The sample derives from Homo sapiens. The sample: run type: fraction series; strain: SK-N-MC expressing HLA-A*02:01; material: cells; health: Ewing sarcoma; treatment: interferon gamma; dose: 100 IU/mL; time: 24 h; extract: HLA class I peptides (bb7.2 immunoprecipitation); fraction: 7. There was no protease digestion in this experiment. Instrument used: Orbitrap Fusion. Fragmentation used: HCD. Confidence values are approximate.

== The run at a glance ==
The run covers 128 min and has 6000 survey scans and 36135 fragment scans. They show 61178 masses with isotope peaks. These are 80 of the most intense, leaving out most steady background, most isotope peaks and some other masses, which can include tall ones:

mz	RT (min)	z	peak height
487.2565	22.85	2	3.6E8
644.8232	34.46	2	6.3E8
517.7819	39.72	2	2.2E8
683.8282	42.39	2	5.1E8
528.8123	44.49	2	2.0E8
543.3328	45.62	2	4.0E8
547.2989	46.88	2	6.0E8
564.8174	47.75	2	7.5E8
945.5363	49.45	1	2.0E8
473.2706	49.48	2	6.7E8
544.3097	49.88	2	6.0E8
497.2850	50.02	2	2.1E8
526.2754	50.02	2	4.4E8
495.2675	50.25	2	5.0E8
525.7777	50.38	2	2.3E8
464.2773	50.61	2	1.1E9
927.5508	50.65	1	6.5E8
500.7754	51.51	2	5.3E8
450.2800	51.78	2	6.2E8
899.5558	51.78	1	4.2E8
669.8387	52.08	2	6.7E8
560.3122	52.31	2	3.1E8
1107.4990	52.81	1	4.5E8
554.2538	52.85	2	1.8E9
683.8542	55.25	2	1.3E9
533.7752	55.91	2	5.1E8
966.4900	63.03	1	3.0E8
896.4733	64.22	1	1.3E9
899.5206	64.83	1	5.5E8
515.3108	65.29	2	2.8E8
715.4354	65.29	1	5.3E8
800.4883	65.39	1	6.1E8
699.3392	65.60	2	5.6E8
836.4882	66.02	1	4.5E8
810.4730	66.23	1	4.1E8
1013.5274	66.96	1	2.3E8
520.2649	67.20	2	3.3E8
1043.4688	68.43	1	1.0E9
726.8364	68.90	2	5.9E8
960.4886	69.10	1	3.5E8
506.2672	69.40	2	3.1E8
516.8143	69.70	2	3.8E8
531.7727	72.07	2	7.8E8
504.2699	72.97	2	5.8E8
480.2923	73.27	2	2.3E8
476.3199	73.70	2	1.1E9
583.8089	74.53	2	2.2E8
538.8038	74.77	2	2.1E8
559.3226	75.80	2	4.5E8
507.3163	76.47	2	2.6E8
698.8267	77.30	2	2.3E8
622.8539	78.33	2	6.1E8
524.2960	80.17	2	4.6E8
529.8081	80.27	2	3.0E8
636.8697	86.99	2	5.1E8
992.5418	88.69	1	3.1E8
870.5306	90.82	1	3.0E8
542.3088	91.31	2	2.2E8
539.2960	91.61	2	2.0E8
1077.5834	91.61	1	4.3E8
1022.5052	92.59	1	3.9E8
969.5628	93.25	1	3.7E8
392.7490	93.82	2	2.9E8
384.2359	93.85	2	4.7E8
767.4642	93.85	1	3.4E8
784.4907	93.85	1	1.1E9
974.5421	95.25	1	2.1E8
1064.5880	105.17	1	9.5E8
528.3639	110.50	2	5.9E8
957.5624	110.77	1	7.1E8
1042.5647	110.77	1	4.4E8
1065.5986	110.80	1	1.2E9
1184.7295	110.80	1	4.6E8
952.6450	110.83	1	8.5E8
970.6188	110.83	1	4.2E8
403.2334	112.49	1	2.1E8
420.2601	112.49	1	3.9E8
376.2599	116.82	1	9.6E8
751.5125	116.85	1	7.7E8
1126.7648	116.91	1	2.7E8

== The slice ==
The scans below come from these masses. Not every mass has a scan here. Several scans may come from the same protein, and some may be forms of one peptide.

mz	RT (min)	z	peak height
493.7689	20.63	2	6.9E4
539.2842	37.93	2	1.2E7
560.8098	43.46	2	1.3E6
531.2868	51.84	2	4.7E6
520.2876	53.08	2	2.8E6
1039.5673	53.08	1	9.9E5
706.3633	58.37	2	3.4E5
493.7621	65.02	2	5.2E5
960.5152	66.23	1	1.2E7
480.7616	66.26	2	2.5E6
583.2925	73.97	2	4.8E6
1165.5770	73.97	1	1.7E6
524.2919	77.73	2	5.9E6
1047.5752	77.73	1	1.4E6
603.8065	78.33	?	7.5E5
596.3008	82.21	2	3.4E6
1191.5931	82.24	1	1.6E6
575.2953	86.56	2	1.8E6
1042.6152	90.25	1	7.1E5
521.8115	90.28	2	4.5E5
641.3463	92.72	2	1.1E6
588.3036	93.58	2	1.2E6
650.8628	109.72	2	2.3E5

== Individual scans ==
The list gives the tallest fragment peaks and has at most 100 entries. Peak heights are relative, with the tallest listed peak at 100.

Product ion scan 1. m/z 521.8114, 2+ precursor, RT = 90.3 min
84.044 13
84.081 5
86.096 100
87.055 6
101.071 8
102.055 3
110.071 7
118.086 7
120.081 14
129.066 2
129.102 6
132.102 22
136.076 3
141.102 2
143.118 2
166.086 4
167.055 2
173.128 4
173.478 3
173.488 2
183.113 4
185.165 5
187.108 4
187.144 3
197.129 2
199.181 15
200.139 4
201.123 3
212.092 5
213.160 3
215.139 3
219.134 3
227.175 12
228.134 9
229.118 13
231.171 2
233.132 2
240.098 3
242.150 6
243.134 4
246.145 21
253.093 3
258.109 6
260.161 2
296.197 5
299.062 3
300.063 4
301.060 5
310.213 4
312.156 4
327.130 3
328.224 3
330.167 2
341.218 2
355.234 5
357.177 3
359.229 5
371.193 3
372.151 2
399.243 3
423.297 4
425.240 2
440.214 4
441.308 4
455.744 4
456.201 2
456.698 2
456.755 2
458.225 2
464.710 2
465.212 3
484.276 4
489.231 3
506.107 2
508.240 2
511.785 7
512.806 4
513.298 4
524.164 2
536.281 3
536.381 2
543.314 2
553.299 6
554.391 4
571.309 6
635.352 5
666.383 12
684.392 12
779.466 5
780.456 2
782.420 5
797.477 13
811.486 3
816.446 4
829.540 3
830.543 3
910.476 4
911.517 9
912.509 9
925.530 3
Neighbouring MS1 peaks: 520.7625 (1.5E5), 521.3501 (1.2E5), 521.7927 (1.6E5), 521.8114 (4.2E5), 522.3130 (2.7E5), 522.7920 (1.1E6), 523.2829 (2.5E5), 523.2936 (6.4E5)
Sequence: LLTILNEQV (90%)
Source protein: Protein-associating with the carboxyl-terminal domain of ezrin (SCYL3, Q8IZE3)
Labelled peaks:
| m/z | ion |
|---|---|
| 86.096 | imm. L/I |
| 246.145 | y2 |
| 199.181 | a2 |
| 797.477 | b7 |
| 229.118 | y2-NH3 |
| 84.044 | imm. E-H2O |
| 227.175 | b2 |
| 911.517 | y8-H2O |
| 228.134 | y2-H2O |
| 912.509 | y8-NH3 |
| 101.071 | imm. Q |
| 118.086 | y1 |
| 87.055 | imm. N |
| 258.109 | int EQ |
| 779.466 | b7-H2O |
| 816.446 | y7 |
| 513.298 | parent-NH3^2+ |
| 512.806 | parent-H2O^2+ |
| 310.213 | b3-H2O |
| 423.297 | b4-H2O |
| 554.391 | b5 |
| 441.308 | b4 |
| 215.139 | int LT |
| 328.224 | b3 |
| 102.055 | imm. E |
| 489.231 | y4 |
| 357.177 | y3-H2O |
| 925.530 | b8 |
| 187.144 | int LT-CO |
| 240.098 | int EQ-H2O |
| 780.456 | b7-NH3 |
| 536.381 | b5-H2O |
| 197.129 | int LT-H2O |
| 372.151 | int NEQ |
| 341.218 | int ILN |

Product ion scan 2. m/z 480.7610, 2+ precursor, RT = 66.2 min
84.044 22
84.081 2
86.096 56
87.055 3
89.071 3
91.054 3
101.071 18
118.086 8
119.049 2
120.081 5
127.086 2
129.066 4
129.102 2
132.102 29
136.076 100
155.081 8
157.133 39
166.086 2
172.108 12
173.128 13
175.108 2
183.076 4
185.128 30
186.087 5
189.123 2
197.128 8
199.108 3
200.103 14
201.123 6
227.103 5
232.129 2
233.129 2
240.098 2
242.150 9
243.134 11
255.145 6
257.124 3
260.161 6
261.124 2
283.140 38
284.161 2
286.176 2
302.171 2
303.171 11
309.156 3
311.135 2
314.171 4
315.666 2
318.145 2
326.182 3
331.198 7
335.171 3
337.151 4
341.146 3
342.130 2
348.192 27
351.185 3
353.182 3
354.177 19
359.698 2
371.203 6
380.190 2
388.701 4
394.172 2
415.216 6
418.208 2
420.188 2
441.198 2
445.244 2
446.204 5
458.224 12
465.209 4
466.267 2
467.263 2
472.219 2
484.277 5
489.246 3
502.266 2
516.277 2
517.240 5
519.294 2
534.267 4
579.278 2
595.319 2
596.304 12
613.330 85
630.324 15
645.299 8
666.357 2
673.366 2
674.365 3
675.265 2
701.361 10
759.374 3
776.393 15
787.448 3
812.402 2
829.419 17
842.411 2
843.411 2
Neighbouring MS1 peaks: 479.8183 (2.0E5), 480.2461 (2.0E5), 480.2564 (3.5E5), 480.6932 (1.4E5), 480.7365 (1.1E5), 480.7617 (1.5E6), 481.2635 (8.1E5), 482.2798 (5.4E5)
Sequence: ALYPGQAQL (99%)
Source protein: Proton-activated chloride channel (PACC1, Q9H813)
Labelled peaks:
| m/z | ion |
|---|---|
| 136.076 | imm. Y |
| 613.330 | y6 |
| 86.096 | imm. L/I |
| 157.133 | a2 |
| 283.140 | int PGQ |
| 185.128 | b2 |
| 132.102 | y1 |
| 348.192 | b3 |
| 84.044 | imm. Q-NH3 |
| 354.177 | int PGQA |
| 101.071 | imm. Q |
| 829.419 | b8 |
| 630.324 | b6 |
| 776.393 | y7 |
| 200.103 | int QA |
| 596.304 | y6-NH3 |
| 172.108 | int QA-CO |
| 243.134 | y2-NH3 |
| 701.361 | b7 |
| 242.150 | y2-H2O |
| 155.081 | int PG |
| 331.198 | y3 |
| 260.161 | y2 |
| 186.087 | int GQ |
| 446.204 | int YPGQ |
| 314.171 | y3-NH3 |
| 759.374 | y7-NH3 |
| 257.124 | int GQA |
| 233.129 | int YP-CO |
| 516.277 | y5 |
| 318.145 | int YPG |
| 445.244 | b4 |
| 127.086 | int PG-CO |
| 261.124 | int YP |
| 502.266 | b5 |
| 673.366 | a7 |

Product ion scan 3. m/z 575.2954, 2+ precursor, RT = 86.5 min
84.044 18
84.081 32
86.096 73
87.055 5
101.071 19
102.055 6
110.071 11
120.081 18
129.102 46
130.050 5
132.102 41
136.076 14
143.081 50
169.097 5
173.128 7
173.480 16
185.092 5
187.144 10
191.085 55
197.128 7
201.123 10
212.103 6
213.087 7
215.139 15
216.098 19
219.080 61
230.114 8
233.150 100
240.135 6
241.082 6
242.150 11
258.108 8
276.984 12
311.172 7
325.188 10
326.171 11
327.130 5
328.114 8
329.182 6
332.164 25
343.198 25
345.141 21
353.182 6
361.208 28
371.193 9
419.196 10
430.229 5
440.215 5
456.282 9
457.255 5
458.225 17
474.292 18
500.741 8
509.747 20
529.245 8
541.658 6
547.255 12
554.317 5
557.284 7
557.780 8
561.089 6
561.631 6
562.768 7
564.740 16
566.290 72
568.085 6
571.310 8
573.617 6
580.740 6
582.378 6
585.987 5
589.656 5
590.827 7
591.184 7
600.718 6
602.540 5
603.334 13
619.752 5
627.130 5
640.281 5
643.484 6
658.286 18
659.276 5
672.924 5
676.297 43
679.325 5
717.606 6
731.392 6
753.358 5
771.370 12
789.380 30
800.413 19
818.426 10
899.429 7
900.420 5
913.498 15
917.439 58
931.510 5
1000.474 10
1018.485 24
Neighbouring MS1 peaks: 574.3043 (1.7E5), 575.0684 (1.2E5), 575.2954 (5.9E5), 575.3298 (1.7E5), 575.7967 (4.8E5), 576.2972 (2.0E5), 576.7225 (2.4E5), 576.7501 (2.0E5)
Sequence: SMLSQEIQTL (99%)
Source protein: Fasciculation and elongation protein zeta-2 (FEZ2, Q9UHY8)
Labelled peaks:
| m/z | ion |
|---|---|
| 233.150 | y2 |
| 86.096 | imm. L/I |
| 566.290 | parent-H2O^2+ |
| 219.080 | b2 |
| 917.439 | b8 |
| 191.085 | a2 |
| 676.297 | b6 |
| 132.102 | y1 |
| 789.380 | b7 |
| 361.208 | y3 |
| 343.198 | y3-H2O |
| 332.164 | b3 |
| 1018.485 | b9 |
| 345.141 | int SQE |
| 101.071 | imm. Q |
| 800.413 | y7-H2O |
| 216.098 | int SQ |
| 658.286 | b6-H2O |
| 474.292 | y4 |
| 84.044 | imm. E-H2O |
| 458.225 | int LSQE |
| 215.139 | y2-H2O |
| 913.498 | y8-H2O |
| 603.334 | y5 |
| 547.255 | b5 |
| 771.370 | b7-H2O |
| 242.150 | int IQ |
| 419.196 | b4 |
| 818.426 | y7 |
| 201.123 | int LS |
| 1000.474 | b9-H2O |
| 456.282 | y4-H2O |
| 371.193 | int QEI |
| 230.114 | int QT |
| 529.245 | b5-H2O |
| 258.108 | int QE |
| 311.172 | int LSQ-H2O |
| 899.429 | b8-H2O |
| 173.128 | int LS-CO |
| 731.392 | y6 |
| 212.103 | int QT-H2O |
| 329.182 | int LSQ |
| 353.182 | int QEI-H2O |
| 102.055 | imm. E |
| 900.420 | b8-NH3 |
| 931.510 | y8 |
| 327.130 | int SQE-H2O |
| 659.276 | b6-NH3 |

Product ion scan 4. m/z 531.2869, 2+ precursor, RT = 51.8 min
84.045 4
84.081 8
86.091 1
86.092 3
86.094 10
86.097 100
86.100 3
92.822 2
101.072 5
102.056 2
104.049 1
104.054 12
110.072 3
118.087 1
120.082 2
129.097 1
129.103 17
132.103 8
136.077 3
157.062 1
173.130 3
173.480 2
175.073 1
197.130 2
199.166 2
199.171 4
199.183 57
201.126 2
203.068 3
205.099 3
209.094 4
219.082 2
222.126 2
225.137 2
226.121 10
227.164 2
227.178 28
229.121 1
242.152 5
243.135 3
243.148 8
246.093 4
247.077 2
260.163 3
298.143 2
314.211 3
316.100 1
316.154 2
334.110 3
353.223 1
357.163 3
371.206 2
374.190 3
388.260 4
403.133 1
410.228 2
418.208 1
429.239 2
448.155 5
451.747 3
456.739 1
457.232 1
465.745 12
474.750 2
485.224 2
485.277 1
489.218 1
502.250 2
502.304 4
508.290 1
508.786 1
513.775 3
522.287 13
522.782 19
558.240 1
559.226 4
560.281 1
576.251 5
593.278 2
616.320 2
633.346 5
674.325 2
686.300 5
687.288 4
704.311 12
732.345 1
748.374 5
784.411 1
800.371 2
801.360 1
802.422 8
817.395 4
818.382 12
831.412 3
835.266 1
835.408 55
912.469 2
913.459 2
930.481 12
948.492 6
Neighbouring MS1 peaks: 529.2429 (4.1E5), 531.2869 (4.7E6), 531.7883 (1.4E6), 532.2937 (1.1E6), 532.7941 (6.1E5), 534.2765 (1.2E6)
Sequence: LLSDMNKQL (99%)
Source protein: Bifunctional 3'-5' exonuclease/ATP-dependent helicase WRN (WRN, Q14191)
Labelled peaks:
| m/z | ion |
|---|---|
| 86.097 | imm. L/I |
| 199.183 | a2 |
| 835.408 | y7 |
| 227.178 | b2 |
| 522.782 | parent-NH3^2+ |
| 522.287 | parent-H2O^2+ |
| 930.481 | b8 |
| 104.054 | imm. M |
| 465.745 | b8^2+ |
| 818.382 | y7-NH3 |
| 84.081 | imm. K-NH3 |
| 243.148 | int NK |
| 132.103 | y1 |
| 802.422 | b7 |
| 948.492 | y8 |
| 633.346 | y5 |
| 242.152 | y2-H2O |
| 748.374 | y6 |
| 101.072 | imm. Q |
| 448.155 | int SDMN |
| 388.260 | y3 |
| 817.395 | y7-H2O |
| 84.045 | imm. Q-NH3 |
| 502.304 | y4 |
| 246.093 | int MN |
| 203.068 | int SD |
| 260.163 | y2 |
| 243.135 | y2-NH3 |
| 334.110 | int SDM |
| 314.211 | b3 |
| 173.130 | int LS-CO |
| 374.190 | int MNK |
| 316.154 | int LSD |
| 201.126 | int LS |
| 913.459 | b8-NH3 |
| 502.250 | int MNKQ |
| 247.077 | int DM |
| 219.082 | int DM-CO |
| 429.239 | b4 |
| 616.320 | y5-NH3 |
| 371.206 | int NKQ |
| 298.143 | int LSD-H2O |
| 912.469 | b8-H2O |
| 474.750 | y8^2+ |
| 674.325 | b6 |
| 457.232 | b8-NH3^2+ |
| 560.281 | b5 |
| 418.208 | y7^2+ |
| 456.739 | b8-H2O^2+ |
| 316.100 | int SDM-H2O |
| 489.218 | int DMNK |
| 784.411 | b7-H2O |
| 485.277 | y4-NH3 |
| 175.073 | int SD-CO |

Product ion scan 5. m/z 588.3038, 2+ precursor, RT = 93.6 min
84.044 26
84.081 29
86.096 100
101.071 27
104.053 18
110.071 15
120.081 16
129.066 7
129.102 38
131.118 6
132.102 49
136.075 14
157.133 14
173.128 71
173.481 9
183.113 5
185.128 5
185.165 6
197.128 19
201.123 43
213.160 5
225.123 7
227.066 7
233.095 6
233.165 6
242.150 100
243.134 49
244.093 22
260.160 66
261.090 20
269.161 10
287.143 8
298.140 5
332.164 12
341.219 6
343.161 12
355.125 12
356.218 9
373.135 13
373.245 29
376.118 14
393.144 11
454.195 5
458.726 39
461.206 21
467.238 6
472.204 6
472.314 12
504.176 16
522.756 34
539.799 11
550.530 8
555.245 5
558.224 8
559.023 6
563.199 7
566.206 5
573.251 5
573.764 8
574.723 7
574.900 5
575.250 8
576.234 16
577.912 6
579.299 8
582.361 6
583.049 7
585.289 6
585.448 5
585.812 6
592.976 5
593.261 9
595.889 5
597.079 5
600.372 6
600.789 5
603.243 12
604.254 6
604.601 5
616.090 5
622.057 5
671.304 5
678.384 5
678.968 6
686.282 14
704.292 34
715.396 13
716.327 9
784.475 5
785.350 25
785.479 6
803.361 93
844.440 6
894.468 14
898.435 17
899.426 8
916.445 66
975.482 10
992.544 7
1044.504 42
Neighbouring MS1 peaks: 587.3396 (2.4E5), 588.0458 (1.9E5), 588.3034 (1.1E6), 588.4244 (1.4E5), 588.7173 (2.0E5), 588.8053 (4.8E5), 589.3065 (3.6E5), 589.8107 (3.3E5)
Sequence: SLMEDQVLQL (99%)
Source protein: Bifunctional 3'-5' exonuclease/ATP-dependent helicase WRN (WRN, Q14191)
Labelled peaks:
| m/z | ion |
|---|---|
| 242.150 | y2-H2O |
| 86.096 | imm. L/I |
| 803.361 | b7 |
| 173.128 | a2 |
| 260.160 | y2 |
| 916.445 | b8 |
| 243.134 | y2-NH3 |
| 132.102 | y1 |
| 201.123 | b2 |
| 1044.504 | b9 |
| 704.292 | b6 |
| 373.245 | y3 |
| 101.071 | imm. Q |
| 84.044 | imm. E-H2O |
| 785.350 | b7-H2O |
| 244.093 | int DQ |
| 461.206 | b4 |
| 261.090 | int ME |
| 104.053 | imm. M |
| 898.435 | b8-H2O |
| 504.176 | int MEDQ |
| 576.234 | b5 |
| 376.118 | int MED |
| 686.282 | b6-H2O |
| 373.135 | int EDQ |
| 715.396 | y6 |
| 332.164 | b3 |
| 472.314 | y4 |
| 355.125 | int EDQ-H2O |
| 343.161 | int DQV |
| 975.482 | y8 |
| 356.218 | y3-NH3 |
| 558.224 | b5-H2O |
| 899.426 | b8-NH3 |
| 579.299 | parent-H2O^2+ |
| 233.095 | int ME-CO |
| 341.219 | int QVL |
| 844.440 | y7 |
| 600.372 | y5 |
| 472.204 | int EDQV |
| 185.165 | int VL-CO |
| 183.113 | b2-H2O |
| 213.160 | int VL |

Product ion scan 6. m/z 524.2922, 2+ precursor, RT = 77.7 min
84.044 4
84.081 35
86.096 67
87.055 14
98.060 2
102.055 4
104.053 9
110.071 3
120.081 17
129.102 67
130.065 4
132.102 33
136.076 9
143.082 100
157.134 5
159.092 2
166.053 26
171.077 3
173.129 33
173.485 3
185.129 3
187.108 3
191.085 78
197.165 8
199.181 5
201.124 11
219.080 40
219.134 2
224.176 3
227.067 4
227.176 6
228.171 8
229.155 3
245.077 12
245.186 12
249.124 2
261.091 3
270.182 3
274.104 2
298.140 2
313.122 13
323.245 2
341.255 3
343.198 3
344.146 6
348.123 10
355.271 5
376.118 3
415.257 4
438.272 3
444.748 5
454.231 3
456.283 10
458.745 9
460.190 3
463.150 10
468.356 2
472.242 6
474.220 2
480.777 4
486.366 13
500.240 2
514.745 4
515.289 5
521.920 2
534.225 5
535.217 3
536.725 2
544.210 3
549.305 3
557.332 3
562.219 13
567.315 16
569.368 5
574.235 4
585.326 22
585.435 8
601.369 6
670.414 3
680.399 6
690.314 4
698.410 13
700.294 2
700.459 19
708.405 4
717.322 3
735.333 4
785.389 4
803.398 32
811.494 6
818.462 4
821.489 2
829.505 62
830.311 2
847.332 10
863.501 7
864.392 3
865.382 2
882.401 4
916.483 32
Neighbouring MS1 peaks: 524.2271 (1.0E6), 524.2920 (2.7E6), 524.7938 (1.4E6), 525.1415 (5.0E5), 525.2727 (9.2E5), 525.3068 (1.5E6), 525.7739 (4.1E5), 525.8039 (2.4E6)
Sequence: SMEDVKILL (99%)
Source protein: RNA cytosine C(5)-methyltransferase NSUN2 (NSUN2, Q08J23)
Labelled peaks:
| m/z | ion |
|---|---|
| 191.085 | a2 |
| 86.096 | imm. L/I |
| 829.505 | y7 |
| 219.080 | b2 |
| 84.081 | imm. K-NH3 |
| 132.102 | y1 |
| 916.483 | b8 |
| 803.398 | b7 |
| 700.459 | y6 |
| 486.366 | y4 |
| 562.219 | b5 |
| 245.186 | y2 |
| 245.077 | int ED |
| 463.150 | b4 |
| 348.123 | b3 |
| 456.283 | int DVKI |
| 104.053 | imm. M |
| 458.745 | b8^2+ |
| 228.171 | int VK |
| 585.435 | y5 |
| 472.242 | int EDVK |
| 344.146 | int EDV |
| 811.494 | y7-H2O |
| 227.176 | y2-H2O |
| 515.289 | parent-H2O^2+ |
| 534.225 | a5 |
| 355.271 | int KIL |
| 102.055 | imm. E |
| 227.067 | int ED-H2O |
| 415.257 | y7^2+ |
| 785.389 | b7-H2O |
| 690.314 | b6 |
| 84.044 | imm. E-H2O |
| 480.777 | y8^2+ |
| 343.198 | int DVK |
| 341.255 | int VKI |
| 376.118 | int MED |
| 261.091 | int ME |
| 544.210 | b5-H2O |
| 468.356 | y4-H2O |

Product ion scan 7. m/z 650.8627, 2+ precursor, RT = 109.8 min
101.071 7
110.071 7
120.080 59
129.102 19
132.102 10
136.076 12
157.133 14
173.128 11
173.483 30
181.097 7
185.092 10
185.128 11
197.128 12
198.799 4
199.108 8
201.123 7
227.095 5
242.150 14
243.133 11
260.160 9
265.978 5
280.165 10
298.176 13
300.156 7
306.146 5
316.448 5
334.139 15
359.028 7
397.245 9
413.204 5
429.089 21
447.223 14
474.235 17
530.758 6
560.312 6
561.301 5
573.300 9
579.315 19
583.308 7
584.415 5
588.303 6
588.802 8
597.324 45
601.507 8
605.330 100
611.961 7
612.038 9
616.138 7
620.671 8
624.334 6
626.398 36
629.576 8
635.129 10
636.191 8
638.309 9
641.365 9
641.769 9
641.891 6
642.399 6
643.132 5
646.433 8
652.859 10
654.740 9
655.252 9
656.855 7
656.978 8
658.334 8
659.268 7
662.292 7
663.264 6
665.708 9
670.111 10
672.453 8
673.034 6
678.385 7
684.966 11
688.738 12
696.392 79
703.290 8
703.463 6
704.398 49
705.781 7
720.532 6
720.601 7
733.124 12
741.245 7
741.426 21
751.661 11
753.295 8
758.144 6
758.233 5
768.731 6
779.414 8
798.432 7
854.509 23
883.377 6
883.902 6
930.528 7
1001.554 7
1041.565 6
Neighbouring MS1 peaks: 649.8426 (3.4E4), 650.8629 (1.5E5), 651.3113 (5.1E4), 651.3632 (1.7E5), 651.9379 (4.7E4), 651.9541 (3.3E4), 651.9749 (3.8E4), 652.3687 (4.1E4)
Sequence: ALDPSLVPTFQL (99%)
Source protein: DNA damage-inducible transcript 4 protein (DDIT4, Q9NX09)
Labelled peaks:
| m/z | ion |
|---|---|
| 605.330 | y5 |
| 696.392 | b7 |
| 120.080 | imm. F |
| 704.398 | y6 |
| 597.324 | b6 |
| 579.315 | b6-H2O |
| 474.235 | int PTFQ |
| 242.150 | y2-H2O |
| 157.133 | a2 |
| 298.176 | int PSL |
| 243.133 | y2-NH3 |
| 185.128 | b2 |
| 132.102 | y1 |
| 280.165 | int PSL-H2O |
| 260.160 | y2 |
| 397.245 | int PSLV |
| 678.385 | b7-H2O |
| 101.071 | imm. Q |
| 300.156 | b3 |
| 1041.565 | b10 |
| 588.303 | y5-NH3 |
| 413.204 | int LDPS |

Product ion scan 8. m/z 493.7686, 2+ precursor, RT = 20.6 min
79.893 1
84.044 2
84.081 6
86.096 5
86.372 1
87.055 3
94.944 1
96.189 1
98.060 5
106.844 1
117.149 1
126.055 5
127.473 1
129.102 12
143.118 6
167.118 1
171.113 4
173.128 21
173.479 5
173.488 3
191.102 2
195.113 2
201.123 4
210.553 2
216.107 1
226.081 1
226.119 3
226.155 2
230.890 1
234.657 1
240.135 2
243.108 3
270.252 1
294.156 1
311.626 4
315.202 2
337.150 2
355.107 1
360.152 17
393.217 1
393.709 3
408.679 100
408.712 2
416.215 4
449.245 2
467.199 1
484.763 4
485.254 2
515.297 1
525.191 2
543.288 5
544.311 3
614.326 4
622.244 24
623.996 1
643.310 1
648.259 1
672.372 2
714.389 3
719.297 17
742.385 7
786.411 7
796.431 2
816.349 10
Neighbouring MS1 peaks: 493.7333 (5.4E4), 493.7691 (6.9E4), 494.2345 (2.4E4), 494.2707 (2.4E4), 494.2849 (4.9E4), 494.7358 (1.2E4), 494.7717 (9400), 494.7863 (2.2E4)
Sequence: SLNQKPQTA (95%)
Source protein: DnaJ homolog subfamily B member 12 (DNAJB12, Q9NXW2)
Labelled peaks:
| m/z | ion |
|---|---|
| 173.128 | a2 |
| 786.411 | y7 |
| 84.081 | imm. K-NH3 |
| 86.096 | imm. L/I |
| 201.123 | b2 |
| 484.763 | parent-H2O^2+ |
| 416.215 | y4 |
| 393.709 | y7^2+ |
| 544.311 | y5 |
| 87.055 | imm. N |
| 672.372 | y6 |
| 84.044 | imm. Q-NH3 |
| 191.102 | y2 |
| 796.431 | b7 |
| 485.254 | parent-NH3^2+ |
| 449.245 | b8^2+ |

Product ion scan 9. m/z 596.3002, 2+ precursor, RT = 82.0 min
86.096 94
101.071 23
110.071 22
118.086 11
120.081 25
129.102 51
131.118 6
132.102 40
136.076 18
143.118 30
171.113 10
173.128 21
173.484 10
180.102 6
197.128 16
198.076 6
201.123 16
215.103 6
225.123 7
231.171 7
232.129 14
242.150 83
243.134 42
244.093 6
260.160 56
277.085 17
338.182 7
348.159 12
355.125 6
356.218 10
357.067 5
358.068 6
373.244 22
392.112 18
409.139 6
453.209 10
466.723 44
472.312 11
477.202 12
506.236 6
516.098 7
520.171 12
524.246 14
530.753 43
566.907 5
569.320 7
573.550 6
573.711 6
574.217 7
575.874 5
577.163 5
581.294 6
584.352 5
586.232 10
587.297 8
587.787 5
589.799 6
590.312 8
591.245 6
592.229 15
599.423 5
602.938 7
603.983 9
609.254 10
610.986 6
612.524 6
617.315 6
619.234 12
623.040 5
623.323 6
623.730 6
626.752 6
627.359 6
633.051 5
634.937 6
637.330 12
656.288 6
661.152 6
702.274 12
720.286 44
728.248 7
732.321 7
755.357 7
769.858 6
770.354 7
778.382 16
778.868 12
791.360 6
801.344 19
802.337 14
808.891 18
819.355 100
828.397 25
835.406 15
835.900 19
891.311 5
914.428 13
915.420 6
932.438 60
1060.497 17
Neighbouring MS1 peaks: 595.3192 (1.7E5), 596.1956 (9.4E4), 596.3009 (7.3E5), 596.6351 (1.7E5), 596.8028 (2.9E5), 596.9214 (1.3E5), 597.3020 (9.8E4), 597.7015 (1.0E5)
Relative to scan 5, the neutral mass is about 15.99 Da heavier. The peaks in common include scan 5's b2, y1, y2, y3 and y4. Moved by the same mass: scan 5's b3 to 348.159, b4 to 477.202, b5 to 592.229, b6 to 720.286, b7 to 819.355.
Sequence: SLM[Oxidation]EDQVLQL (99%)
Source protein: Bifunctional 3'-5' exonuclease/ATP-dependent helicase WRN (WRN, Q14191)
Labelled peaks:
| m/z | ion |
|---|---|
| 819.355 | b7 |
| 86.096 | imm. L/I |
| 242.150 | y2-H2O |
| 932.438 | b8 |
| 260.160 | y2 |
| 720.286 | b6 |
| 243.134 | y2-NH3 |
| 132.102 | y1 |
| 101.071 | imm. Q |
| 373.244 | y3 |
| 173.128 | a2 |
| 801.344 | b7-H2O |
| 392.112 | int M[Oxidation]ED |
| 1060.497 | b9 |
| 277.085 | int M[Oxidation]E |
| 201.123 | b2 |
| 592.229 | b5 |
| 914.428 | b8-H2O |
| 520.171 | int M[Oxidation]EDQ |
| 702.274 | b6-H2O |
| 348.159 | b3 |
| 477.202 | b4 |
| 472.312 | y4 |
| 356.218 | y3-NH3 |
| 587.297 | parent-H2O^2+ |
| 755.357 | b7-CH4SO |
| 574.217 | b5-H2O |
| 656.288 | b6-CH4SO |
| 791.360 | a7 |
| 915.420 | b8-NH3 |
| 244.093 | int DQ |
| 587.787 | parent-NH3^2+ |

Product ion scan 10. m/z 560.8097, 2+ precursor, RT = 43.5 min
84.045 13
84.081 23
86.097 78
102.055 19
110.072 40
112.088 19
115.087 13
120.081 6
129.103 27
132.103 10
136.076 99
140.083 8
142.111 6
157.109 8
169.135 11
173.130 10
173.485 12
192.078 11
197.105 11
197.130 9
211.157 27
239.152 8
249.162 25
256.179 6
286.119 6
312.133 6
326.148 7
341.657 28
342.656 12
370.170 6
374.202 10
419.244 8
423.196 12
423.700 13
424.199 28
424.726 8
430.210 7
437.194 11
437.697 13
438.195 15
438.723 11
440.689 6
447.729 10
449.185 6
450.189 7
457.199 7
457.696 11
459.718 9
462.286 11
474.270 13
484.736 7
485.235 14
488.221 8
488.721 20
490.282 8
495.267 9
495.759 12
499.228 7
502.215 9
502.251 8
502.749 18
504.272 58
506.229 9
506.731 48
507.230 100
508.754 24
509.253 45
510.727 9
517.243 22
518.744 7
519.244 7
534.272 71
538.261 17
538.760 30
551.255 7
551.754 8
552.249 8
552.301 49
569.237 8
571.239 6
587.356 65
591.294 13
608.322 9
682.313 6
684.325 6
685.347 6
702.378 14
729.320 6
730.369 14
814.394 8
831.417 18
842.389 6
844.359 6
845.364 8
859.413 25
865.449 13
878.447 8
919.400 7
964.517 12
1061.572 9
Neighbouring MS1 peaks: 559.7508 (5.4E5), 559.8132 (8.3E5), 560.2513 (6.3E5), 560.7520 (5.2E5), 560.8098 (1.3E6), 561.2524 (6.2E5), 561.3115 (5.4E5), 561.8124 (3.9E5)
Sequence: RVYDGREIL (99%)
Source protein: Retinoblastoma-binding protein 5 (RBBP5, Q15291)
Labelled peaks:
| m/z | ion |
|---|---|
| 136.076 | imm. Y |
| 86.097 | imm. L/I |
| 534.272 | b4 |
| 587.356 | y5 |
| 552.301 | parent-NH3^2+ |
| 859.413 | b7-NH3 |
| 517.243 | b4-NH3 |
| 112.088 | imm. R-NH3 |
| 102.055 | imm. E |
| 702.378 | y6 |
| 730.369 | b6-NH3 |
| 865.449 | y7 |
| 591.294 | b5 |
| 84.045 | imm. E-H2O |
| 964.517 | y8 |
| 438.723 | b7^2+ |
| 132.103 | y1 |
| 374.202 | b6^2+ |
| 495.267 | b8^2+ |
| 239.152 | b2-NH3 |
| 419.244 | b3 |
| 430.210 | b7-NH3^2+ |
| 256.179 | b2 |

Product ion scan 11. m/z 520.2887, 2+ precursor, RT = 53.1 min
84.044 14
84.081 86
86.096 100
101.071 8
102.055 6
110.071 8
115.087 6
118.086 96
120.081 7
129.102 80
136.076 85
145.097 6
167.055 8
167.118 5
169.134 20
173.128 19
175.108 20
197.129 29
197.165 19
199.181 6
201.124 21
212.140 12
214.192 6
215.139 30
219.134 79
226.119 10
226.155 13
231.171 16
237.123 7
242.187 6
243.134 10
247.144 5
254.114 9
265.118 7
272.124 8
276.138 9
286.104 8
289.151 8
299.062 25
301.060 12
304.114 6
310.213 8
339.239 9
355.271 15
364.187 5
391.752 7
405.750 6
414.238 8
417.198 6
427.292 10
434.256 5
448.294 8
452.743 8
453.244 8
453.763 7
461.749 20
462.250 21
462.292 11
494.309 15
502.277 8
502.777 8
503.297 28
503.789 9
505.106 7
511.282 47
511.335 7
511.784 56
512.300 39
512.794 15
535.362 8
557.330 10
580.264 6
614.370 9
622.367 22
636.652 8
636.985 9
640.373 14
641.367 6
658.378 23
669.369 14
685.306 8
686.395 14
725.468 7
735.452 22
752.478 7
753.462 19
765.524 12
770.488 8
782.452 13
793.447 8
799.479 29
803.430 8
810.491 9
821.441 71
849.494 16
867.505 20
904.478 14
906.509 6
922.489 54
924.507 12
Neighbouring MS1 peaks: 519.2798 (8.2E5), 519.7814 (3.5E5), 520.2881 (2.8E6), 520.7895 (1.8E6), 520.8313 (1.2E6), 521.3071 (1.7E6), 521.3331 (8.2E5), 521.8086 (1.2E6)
Sequence: KILSDTYTV (99%)
Source protein: HAUS augmin-like complex subunit 4 (HAUS4, Q9H6D7)
Labelled peaks:
| m/z | ion |
|---|---|
| 86.096 | imm. L/I |
| 118.086 | y1 |
| 84.081 | imm. K-NH3 |
| 136.076 | imm. Y |
| 219.134 | y2 |
| 821.441 | b7 |
| 511.784 | parent-H2O^2+ isotope |
| 922.489 | b8 |
| 511.282 | parent-H2O^2+ |
| 658.378 | b6 |
| 462.250 | b8^2+ isotope |
| 201.124 | y2-H2O |
| 461.749 | b8^2+ |
| 355.271 | b3 |
| 640.373 | b6-H2O |
| 904.478 | b8-H2O |
| 557.330 | b5 |
| 286.104 | int SDT-H2O |
| 803.430 | b7-H2O |
| 453.244 | b8-H2O^2+ isotope |
| 452.743 | b8-H2O^2+ |
| 793.447 | a7 |
| 685.306 | y6 |
| 237.123 | int TY-CO |
| 265.118 | int TY |
| 304.114 | int SDT |
| 242.187 | b2 |
| 417.198 | int LSDT |
| 214.192 | a2 |
| 580.264 | y5-H2O |
| 364.187 | y3-H2O |

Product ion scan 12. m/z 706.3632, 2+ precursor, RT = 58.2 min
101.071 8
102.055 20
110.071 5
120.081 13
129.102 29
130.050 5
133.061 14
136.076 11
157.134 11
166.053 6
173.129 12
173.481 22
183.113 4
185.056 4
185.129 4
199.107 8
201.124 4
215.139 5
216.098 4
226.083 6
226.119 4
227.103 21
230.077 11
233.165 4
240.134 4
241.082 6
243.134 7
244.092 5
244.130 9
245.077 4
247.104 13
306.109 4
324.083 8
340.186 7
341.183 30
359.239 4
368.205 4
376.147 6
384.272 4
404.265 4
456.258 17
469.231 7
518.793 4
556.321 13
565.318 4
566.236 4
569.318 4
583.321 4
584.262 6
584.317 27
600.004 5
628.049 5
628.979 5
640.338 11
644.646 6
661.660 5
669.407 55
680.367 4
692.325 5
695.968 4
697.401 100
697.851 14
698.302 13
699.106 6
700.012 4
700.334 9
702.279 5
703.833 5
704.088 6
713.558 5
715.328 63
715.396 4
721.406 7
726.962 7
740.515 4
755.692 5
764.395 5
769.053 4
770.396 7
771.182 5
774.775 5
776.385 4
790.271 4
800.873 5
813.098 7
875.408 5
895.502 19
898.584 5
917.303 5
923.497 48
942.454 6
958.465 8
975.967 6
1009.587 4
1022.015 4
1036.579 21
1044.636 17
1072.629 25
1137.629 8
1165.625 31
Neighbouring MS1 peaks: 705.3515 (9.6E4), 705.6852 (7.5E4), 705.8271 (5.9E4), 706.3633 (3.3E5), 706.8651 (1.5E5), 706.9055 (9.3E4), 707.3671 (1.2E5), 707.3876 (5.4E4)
Sequence: ALRDQIPELENN (98%)
Source protein: Myc proto-oncogene protein (MYC, P01106)
Labelled peaks:
| m/z | ion |
|---|---|
| 697.401 | b6 |
| 715.328 | y6 |
| 669.407 | a6 |
| 923.497 | b8 |
| 1165.625 | b10 |
| 584.317 | b5 |
| 1036.579 | b9 |
| 102.055 | imm. E |
| 895.502 | a8 |
| 456.258 | b4 |
| 133.061 | y1 |
| 697.851 | parent-NH3^2+ |
| 698.302 | y6-NH3 |
| 247.104 | y2 |
| 556.321 | a5 |
| 230.077 | y2-NH3 |
| 157.134 | a2 |
| 640.338 | b11^2+ |
| 101.071 | imm. Q |
| 1137.629 | a10 |
| 469.231 | int PELE |
| 340.186 | int IPE |
| 376.147 | y3 |
| 583.321 | b10^2+ |
| 185.129 | b2 |
| 518.793 | b9^2+ |

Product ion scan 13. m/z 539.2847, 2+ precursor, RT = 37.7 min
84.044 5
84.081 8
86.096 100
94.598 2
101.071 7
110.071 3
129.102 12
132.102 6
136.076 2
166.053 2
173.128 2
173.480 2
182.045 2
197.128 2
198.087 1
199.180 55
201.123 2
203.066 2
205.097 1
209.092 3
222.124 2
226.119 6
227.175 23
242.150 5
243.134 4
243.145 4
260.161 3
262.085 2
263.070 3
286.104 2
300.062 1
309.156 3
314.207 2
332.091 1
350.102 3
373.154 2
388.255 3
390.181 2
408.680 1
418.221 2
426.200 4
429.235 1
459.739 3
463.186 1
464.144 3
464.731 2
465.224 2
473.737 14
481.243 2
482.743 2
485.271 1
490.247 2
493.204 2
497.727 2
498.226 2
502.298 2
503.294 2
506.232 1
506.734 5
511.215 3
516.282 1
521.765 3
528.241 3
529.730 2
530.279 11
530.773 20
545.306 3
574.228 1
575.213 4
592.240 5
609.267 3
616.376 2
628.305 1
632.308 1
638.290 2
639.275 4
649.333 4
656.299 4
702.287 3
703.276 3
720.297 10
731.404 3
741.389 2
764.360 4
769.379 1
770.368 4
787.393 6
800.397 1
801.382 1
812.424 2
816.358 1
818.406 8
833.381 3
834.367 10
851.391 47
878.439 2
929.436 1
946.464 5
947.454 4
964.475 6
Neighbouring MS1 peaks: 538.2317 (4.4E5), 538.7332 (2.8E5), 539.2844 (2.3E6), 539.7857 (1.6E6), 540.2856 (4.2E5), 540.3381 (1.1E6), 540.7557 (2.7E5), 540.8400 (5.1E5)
Compared with scan 4, this peptide measures about 16.00 Da heavier. The peaks in common include that scan's b2, b3, b4, y1, y2, y3 and y4. Moved by the same mass, divided by the ion's charge: scan 4's b7 to 818.406, b8 to 946.464, b8^2+ to 473.737, y5 to 649.333, y6 to 764.360.
Sequence: LLSDM[Oxidation]NKQL (99%)
Source protein: Bifunctional 3'-5' exonuclease/ATP-dependent helicase WRN (WRN, Q14191)
Labelled peaks:
| m/z | ion |
|---|---|
| 86.096 | imm. L/I |
| 199.180 | a2 |
| 851.391 | y7 |
| 227.175 | b2 |
| 530.773 | parent-NH3^2+ |
| 473.737 | b8^2+ |
| 530.279 | parent-H2O^2+ |
| 834.367 | y7-NH3 |
| 818.406 | b7 |
| 84.081 | imm. K-NH3 |
| 101.071 | imm. Q |
| 787.393 | y7-CH4SO |
| 964.475 | y8 |
| 132.102 | y1 |
| 84.044 | imm. Q-NH3 |
| 242.150 | y2-H2O |
| 946.464 | b8 |
| 764.360 | y6 |
| 649.333 | y5 |
| 243.145 | int NK |
| 947.454 | y8-NH3 |
| 243.134 | y2-NH3 |
| 426.200 | y7^2+ |
| 350.102 | int SDM[Oxidation] |
| 260.161 | y2 |
| 833.381 | y7-H2O |
| 388.255 | y3 |
| 464.144 | int SDM[Oxidation]N |
| 263.070 | int DM[Oxidation] |
| 203.066 | int SD |
| 173.128 | int LS-CO |
| 201.123 | int LS |
| 262.085 | int M[Oxidation]N |
| 390.181 | int M[Oxidation]NK |
| 482.743 | y8^2+ |
| 465.224 | b8-NH3^2+ |
| 464.731 | b8-H2O^2+ |
| 502.298 | y4 |
| 314.207 | b3 |
| 485.271 | y4-NH3 |
| 429.235 | b4 |
| 929.436 | b8-NH3 |
| 463.186 | int LSDM[Oxidation] |
| 632.308 | y5-NH3 |
| 800.397 | b7-H2O |
| 801.382 | b7-NH3 |
| 332.091 | int SDM[Oxidation]-H2O |

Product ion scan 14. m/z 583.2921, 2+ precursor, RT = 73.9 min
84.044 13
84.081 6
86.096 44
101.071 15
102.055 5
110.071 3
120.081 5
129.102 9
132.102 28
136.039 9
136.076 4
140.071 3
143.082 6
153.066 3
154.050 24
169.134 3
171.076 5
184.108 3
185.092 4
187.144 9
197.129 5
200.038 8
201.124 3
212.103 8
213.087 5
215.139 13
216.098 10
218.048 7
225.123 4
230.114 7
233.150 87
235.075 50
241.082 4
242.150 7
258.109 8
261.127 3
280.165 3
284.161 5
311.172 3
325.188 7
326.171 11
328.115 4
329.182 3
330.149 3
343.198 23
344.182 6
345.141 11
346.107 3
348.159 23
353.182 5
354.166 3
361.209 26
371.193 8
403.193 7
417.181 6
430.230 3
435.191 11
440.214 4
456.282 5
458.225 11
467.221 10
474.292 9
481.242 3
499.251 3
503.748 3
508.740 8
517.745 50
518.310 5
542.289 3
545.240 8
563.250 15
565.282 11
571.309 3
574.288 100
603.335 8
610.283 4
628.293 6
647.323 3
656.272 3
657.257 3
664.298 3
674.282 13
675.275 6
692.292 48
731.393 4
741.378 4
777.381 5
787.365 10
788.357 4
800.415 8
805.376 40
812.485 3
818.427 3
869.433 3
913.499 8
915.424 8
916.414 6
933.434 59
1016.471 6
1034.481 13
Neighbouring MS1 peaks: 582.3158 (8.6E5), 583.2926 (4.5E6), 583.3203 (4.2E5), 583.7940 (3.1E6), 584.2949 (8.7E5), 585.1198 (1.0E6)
Relative to scan 3, this peptide measures about 15.99 Da heavier. Shared peaks include scan 3's y1, y2, y3, y4, y5, y6 and y7. Shifted by that mass: scan 3's b2 to 235.075, b3 to 348.159, b4 to 435.191, b5 to 563.250, b6 to 692.292.
Sequence: SM[Oxidation]LSQEIQTL (99%)
Source protein: Fasciculation and elongation protein zeta-2 (FEZ2, Q9UHY8)
Labelled peaks:
| m/z | ion |
|---|---|
| 574.288 | parent-H2O^2+ |
| 233.150 | y2 |
| 933.434 | b8 |
| 235.075 | b2 |
| 692.292 | b6 |
| 86.096 | imm. L/I |
| 805.376 | b7 |
| 132.102 | y1 |
| 361.209 | y3 |
| 348.159 | b3 |
| 343.198 | y3-H2O |
| 101.071 | imm. Q |
| 563.250 | b5 |
| 84.044 | imm. E-H2O |
| 1034.481 | b9 |
| 674.282 | b6-H2O |
| 215.139 | y2-H2O |
| 345.141 | int SQE |
| 458.225 | int LSQE |
| 435.191 | b4 |
| 787.365 | b7-H2O |
| 216.098 | int SQ |
| 474.292 | y4 |
| 212.103 | int QT-H2O |
| 258.109 | int QE |
| 545.240 | b5-H2O |
| 800.415 | y7-H2O |
| 371.193 | b4-CH4SO |
| 913.499 | y8-H2O |
| 915.424 | b8-H2O |
| 603.335 | y5 |
| 230.114 | int QT |
| 242.150 | int IQ |
| 344.182 | y3-NH3 |
| 916.414 | b8-NH3 |
| 417.181 | b4-H2O |
| 628.293 | b6-CH4SO |
| 1016.471 | b9-H2O |
| 284.161 | b3-CH4SO |
| 171.076 | b2-CH4SO |
| 777.381 | a7 |
| 102.055 | imm. E |
| 456.282 | y4-H2O |
| 788.357 | b7-NH3 |
| 741.378 | b7-CH4SO |
| 731.393 | y6 |
| 818.427 | y7 |
| 330.149 | b3-H2O |
| 311.172 | int LSQ-H2O |
| 201.124 | int LS |
| 329.182 | int LSQ |
| 664.298 | a6 |
| 869.433 | b8-CH4SO |
| 499.251 | b5-CH4SO |
| 261.127 | int M[Oxidation]L |

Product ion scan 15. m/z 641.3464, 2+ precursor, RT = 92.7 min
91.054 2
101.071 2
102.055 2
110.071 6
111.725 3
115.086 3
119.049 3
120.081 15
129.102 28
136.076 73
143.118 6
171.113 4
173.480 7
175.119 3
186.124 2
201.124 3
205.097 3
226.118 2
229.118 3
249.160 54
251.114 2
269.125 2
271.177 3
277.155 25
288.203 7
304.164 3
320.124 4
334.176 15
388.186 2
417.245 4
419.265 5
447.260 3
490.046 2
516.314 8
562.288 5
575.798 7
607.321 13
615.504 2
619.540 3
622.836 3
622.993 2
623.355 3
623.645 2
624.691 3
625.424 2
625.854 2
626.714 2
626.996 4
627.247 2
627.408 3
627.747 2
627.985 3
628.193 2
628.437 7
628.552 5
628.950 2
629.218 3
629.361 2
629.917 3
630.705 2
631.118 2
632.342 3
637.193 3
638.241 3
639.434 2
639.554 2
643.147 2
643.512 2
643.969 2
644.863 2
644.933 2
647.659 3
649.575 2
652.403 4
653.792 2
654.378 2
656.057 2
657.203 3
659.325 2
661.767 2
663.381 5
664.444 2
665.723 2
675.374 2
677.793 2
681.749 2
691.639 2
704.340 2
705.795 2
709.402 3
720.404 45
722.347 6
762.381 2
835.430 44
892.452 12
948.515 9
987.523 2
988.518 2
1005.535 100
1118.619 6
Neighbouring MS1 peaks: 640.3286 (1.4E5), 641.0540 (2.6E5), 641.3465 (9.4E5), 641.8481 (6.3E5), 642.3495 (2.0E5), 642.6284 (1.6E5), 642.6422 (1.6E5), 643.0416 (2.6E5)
Sequence: YLGLDGFVERI (99%)
Source protein: Pyridoxal-dependent decarboxylase domain-containing protein 1 (PDXDC1, Q6P996) (or a close relative)
Labelled peaks:
| m/z | ion |
|---|---|
| 1005.535 | y9 |
| 136.076 | imm. Y |
| 249.160 | a2 |
| 720.404 | y6 |
| 835.430 | y7 |
| 277.155 | b2 |
| 120.081 | imm. F |
| 334.176 | b3 |
| 948.515 | y8 |
| 516.314 | y4 |
| 288.203 | y2 |
| 575.798 | b10^2+ |
| 143.118 | int LG-CO |
| 1118.619 | y10 |
| 663.381 | y5 |
| 419.265 | a4 |
| 562.288 | b5 |
| 417.245 | y3 |
| 320.124 | int DGF |
| 171.113 | int LG |
| 632.342 | parent-H2O^2+ |
| 205.097 | int GF |
| 271.177 | y2-NH3 |
| 447.260 | b4 |
| 229.118 | int LD |
| 201.124 | int LD-CO |
| 304.164 | int GFV |
| 988.518 | y9-NH3 |
| 987.523 | y9-H2O |
| 102.055 | imm. E |

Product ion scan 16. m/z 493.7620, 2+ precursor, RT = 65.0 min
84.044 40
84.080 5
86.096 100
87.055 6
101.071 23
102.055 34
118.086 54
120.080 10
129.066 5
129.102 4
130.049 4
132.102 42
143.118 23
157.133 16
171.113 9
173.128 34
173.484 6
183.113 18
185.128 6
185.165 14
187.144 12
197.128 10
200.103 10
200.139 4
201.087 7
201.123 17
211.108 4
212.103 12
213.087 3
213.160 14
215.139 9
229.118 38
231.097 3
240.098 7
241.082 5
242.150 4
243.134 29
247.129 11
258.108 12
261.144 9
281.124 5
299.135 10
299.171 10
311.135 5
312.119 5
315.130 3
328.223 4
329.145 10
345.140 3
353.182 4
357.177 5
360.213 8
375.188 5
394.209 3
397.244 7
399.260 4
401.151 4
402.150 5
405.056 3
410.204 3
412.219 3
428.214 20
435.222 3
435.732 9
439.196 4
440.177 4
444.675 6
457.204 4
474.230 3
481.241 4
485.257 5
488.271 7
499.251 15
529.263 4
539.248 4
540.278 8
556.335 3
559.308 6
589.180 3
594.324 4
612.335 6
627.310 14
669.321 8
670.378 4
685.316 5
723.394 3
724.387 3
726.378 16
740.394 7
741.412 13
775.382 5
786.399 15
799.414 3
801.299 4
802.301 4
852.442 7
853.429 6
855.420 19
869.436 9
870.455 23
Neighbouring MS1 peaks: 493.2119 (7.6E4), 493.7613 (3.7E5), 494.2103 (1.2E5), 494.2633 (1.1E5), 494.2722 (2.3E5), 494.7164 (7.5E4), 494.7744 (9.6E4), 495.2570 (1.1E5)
Sequence: GIQEAQVEL (99%)
Source protein: Pyridoxal-dependent decarboxylase domain-containing protein 1 (PDXDC1, Q6P996)
Labelled peaks:
| m/z | ion |
|---|---|
| 86.096 | imm. L/I |
| 132.102 | y1 |
| 84.044 | imm. E-H2O |
| 102.055 | imm. E |
| 243.134 | y2-H2O |
| 101.071 | imm. Q |
| 143.118 | a2 |
| 428.214 | b4 |
| 855.420 | b8 |
| 726.378 | b7 |
| 499.251 | b5 |
| 627.310 | b6 |
| 299.171 | b3 |
| 329.145 | int QEA |
| 171.113 | b2 |
| 261.144 | y2 |
| 360.213 | y3 |
| 488.271 | y4 |
| 559.308 | y5 |
| 311.135 | int QEA-H2O |
| 357.177 | int QVE |
| 457.204 | int QEAQ |
| 481.241 | b5-H2O |
| 410.204 | b4-H2O |

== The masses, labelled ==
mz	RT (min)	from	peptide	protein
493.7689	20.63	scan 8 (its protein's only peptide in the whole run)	SLNQKPQTA	DNAJB12 (rests on one peptide)
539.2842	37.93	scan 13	LLSDM[Oxidation]NKQL	WRN
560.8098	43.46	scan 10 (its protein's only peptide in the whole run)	RVYDGREIL	RBBP5 (rests on one peptide)
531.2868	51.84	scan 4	LLSDMNKQL	WRN
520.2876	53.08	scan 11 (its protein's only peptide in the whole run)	KILSDTYTV	HAUS4 (rests on one peptide)
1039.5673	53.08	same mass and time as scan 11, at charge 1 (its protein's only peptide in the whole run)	KILSDTYTV	HAUS4 (rests on one peptide)
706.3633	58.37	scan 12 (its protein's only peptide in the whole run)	ALRDQIPELENN	MYC (rests on one peptide)
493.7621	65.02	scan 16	GIQEAQVEL	PDXDC1
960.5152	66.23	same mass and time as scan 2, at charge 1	ALYPGQAQL	PACC1
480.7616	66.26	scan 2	ALYPGQAQL	PACC1
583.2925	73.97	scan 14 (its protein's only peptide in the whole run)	SM[Oxidation]LSQEIQTL	FEZ2 (rests on one peptide)
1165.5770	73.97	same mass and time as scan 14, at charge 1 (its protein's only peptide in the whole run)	SM[Oxidation]LSQEIQTL	FEZ2 (rests on one peptide)
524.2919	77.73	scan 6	SMEDVKILL	NSUN2
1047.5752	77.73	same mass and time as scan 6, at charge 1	SMEDVKILL	NSUN2
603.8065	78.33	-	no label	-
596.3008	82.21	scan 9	SLM[Oxidation]EDQVLQL	WRN
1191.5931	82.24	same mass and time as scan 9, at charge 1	SLM[Oxidation]EDQVLQL	WRN
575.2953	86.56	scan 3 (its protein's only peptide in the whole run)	SMLSQEIQTL	FEZ2 (rests on one peptide)
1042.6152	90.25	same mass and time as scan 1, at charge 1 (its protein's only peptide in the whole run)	LLTILNEQV	SCYL3 (rests on one peptide)
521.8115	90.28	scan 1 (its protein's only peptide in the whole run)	LLTILNEQV	SCYL3 (rests on one peptide)
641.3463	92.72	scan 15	YLGLDGFVERI	PDXDC1 (or a close relative)
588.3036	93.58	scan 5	SLMEDQVLQL	WRN
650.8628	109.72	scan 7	ALDPSLVPTFQL	DDIT4

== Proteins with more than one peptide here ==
- Scans 4, 5, 9 and 13: 2 peptides of Bifunctional 3'-5' exonuclease/ATP-dependent helicase WRN (WRN, Q14191). These scans cover residues 246-254 and 600-609 of its 1432 residues.
- Scans 15 and 16: 2 peptides of Pyridoxal-dependent decarboxylase domain-containing protein 1 (PDXDC1, Q6P996). These scans cover residues 347-357 and 616-624 of its 788 residues. 1 of the peptides could also come from a close relative.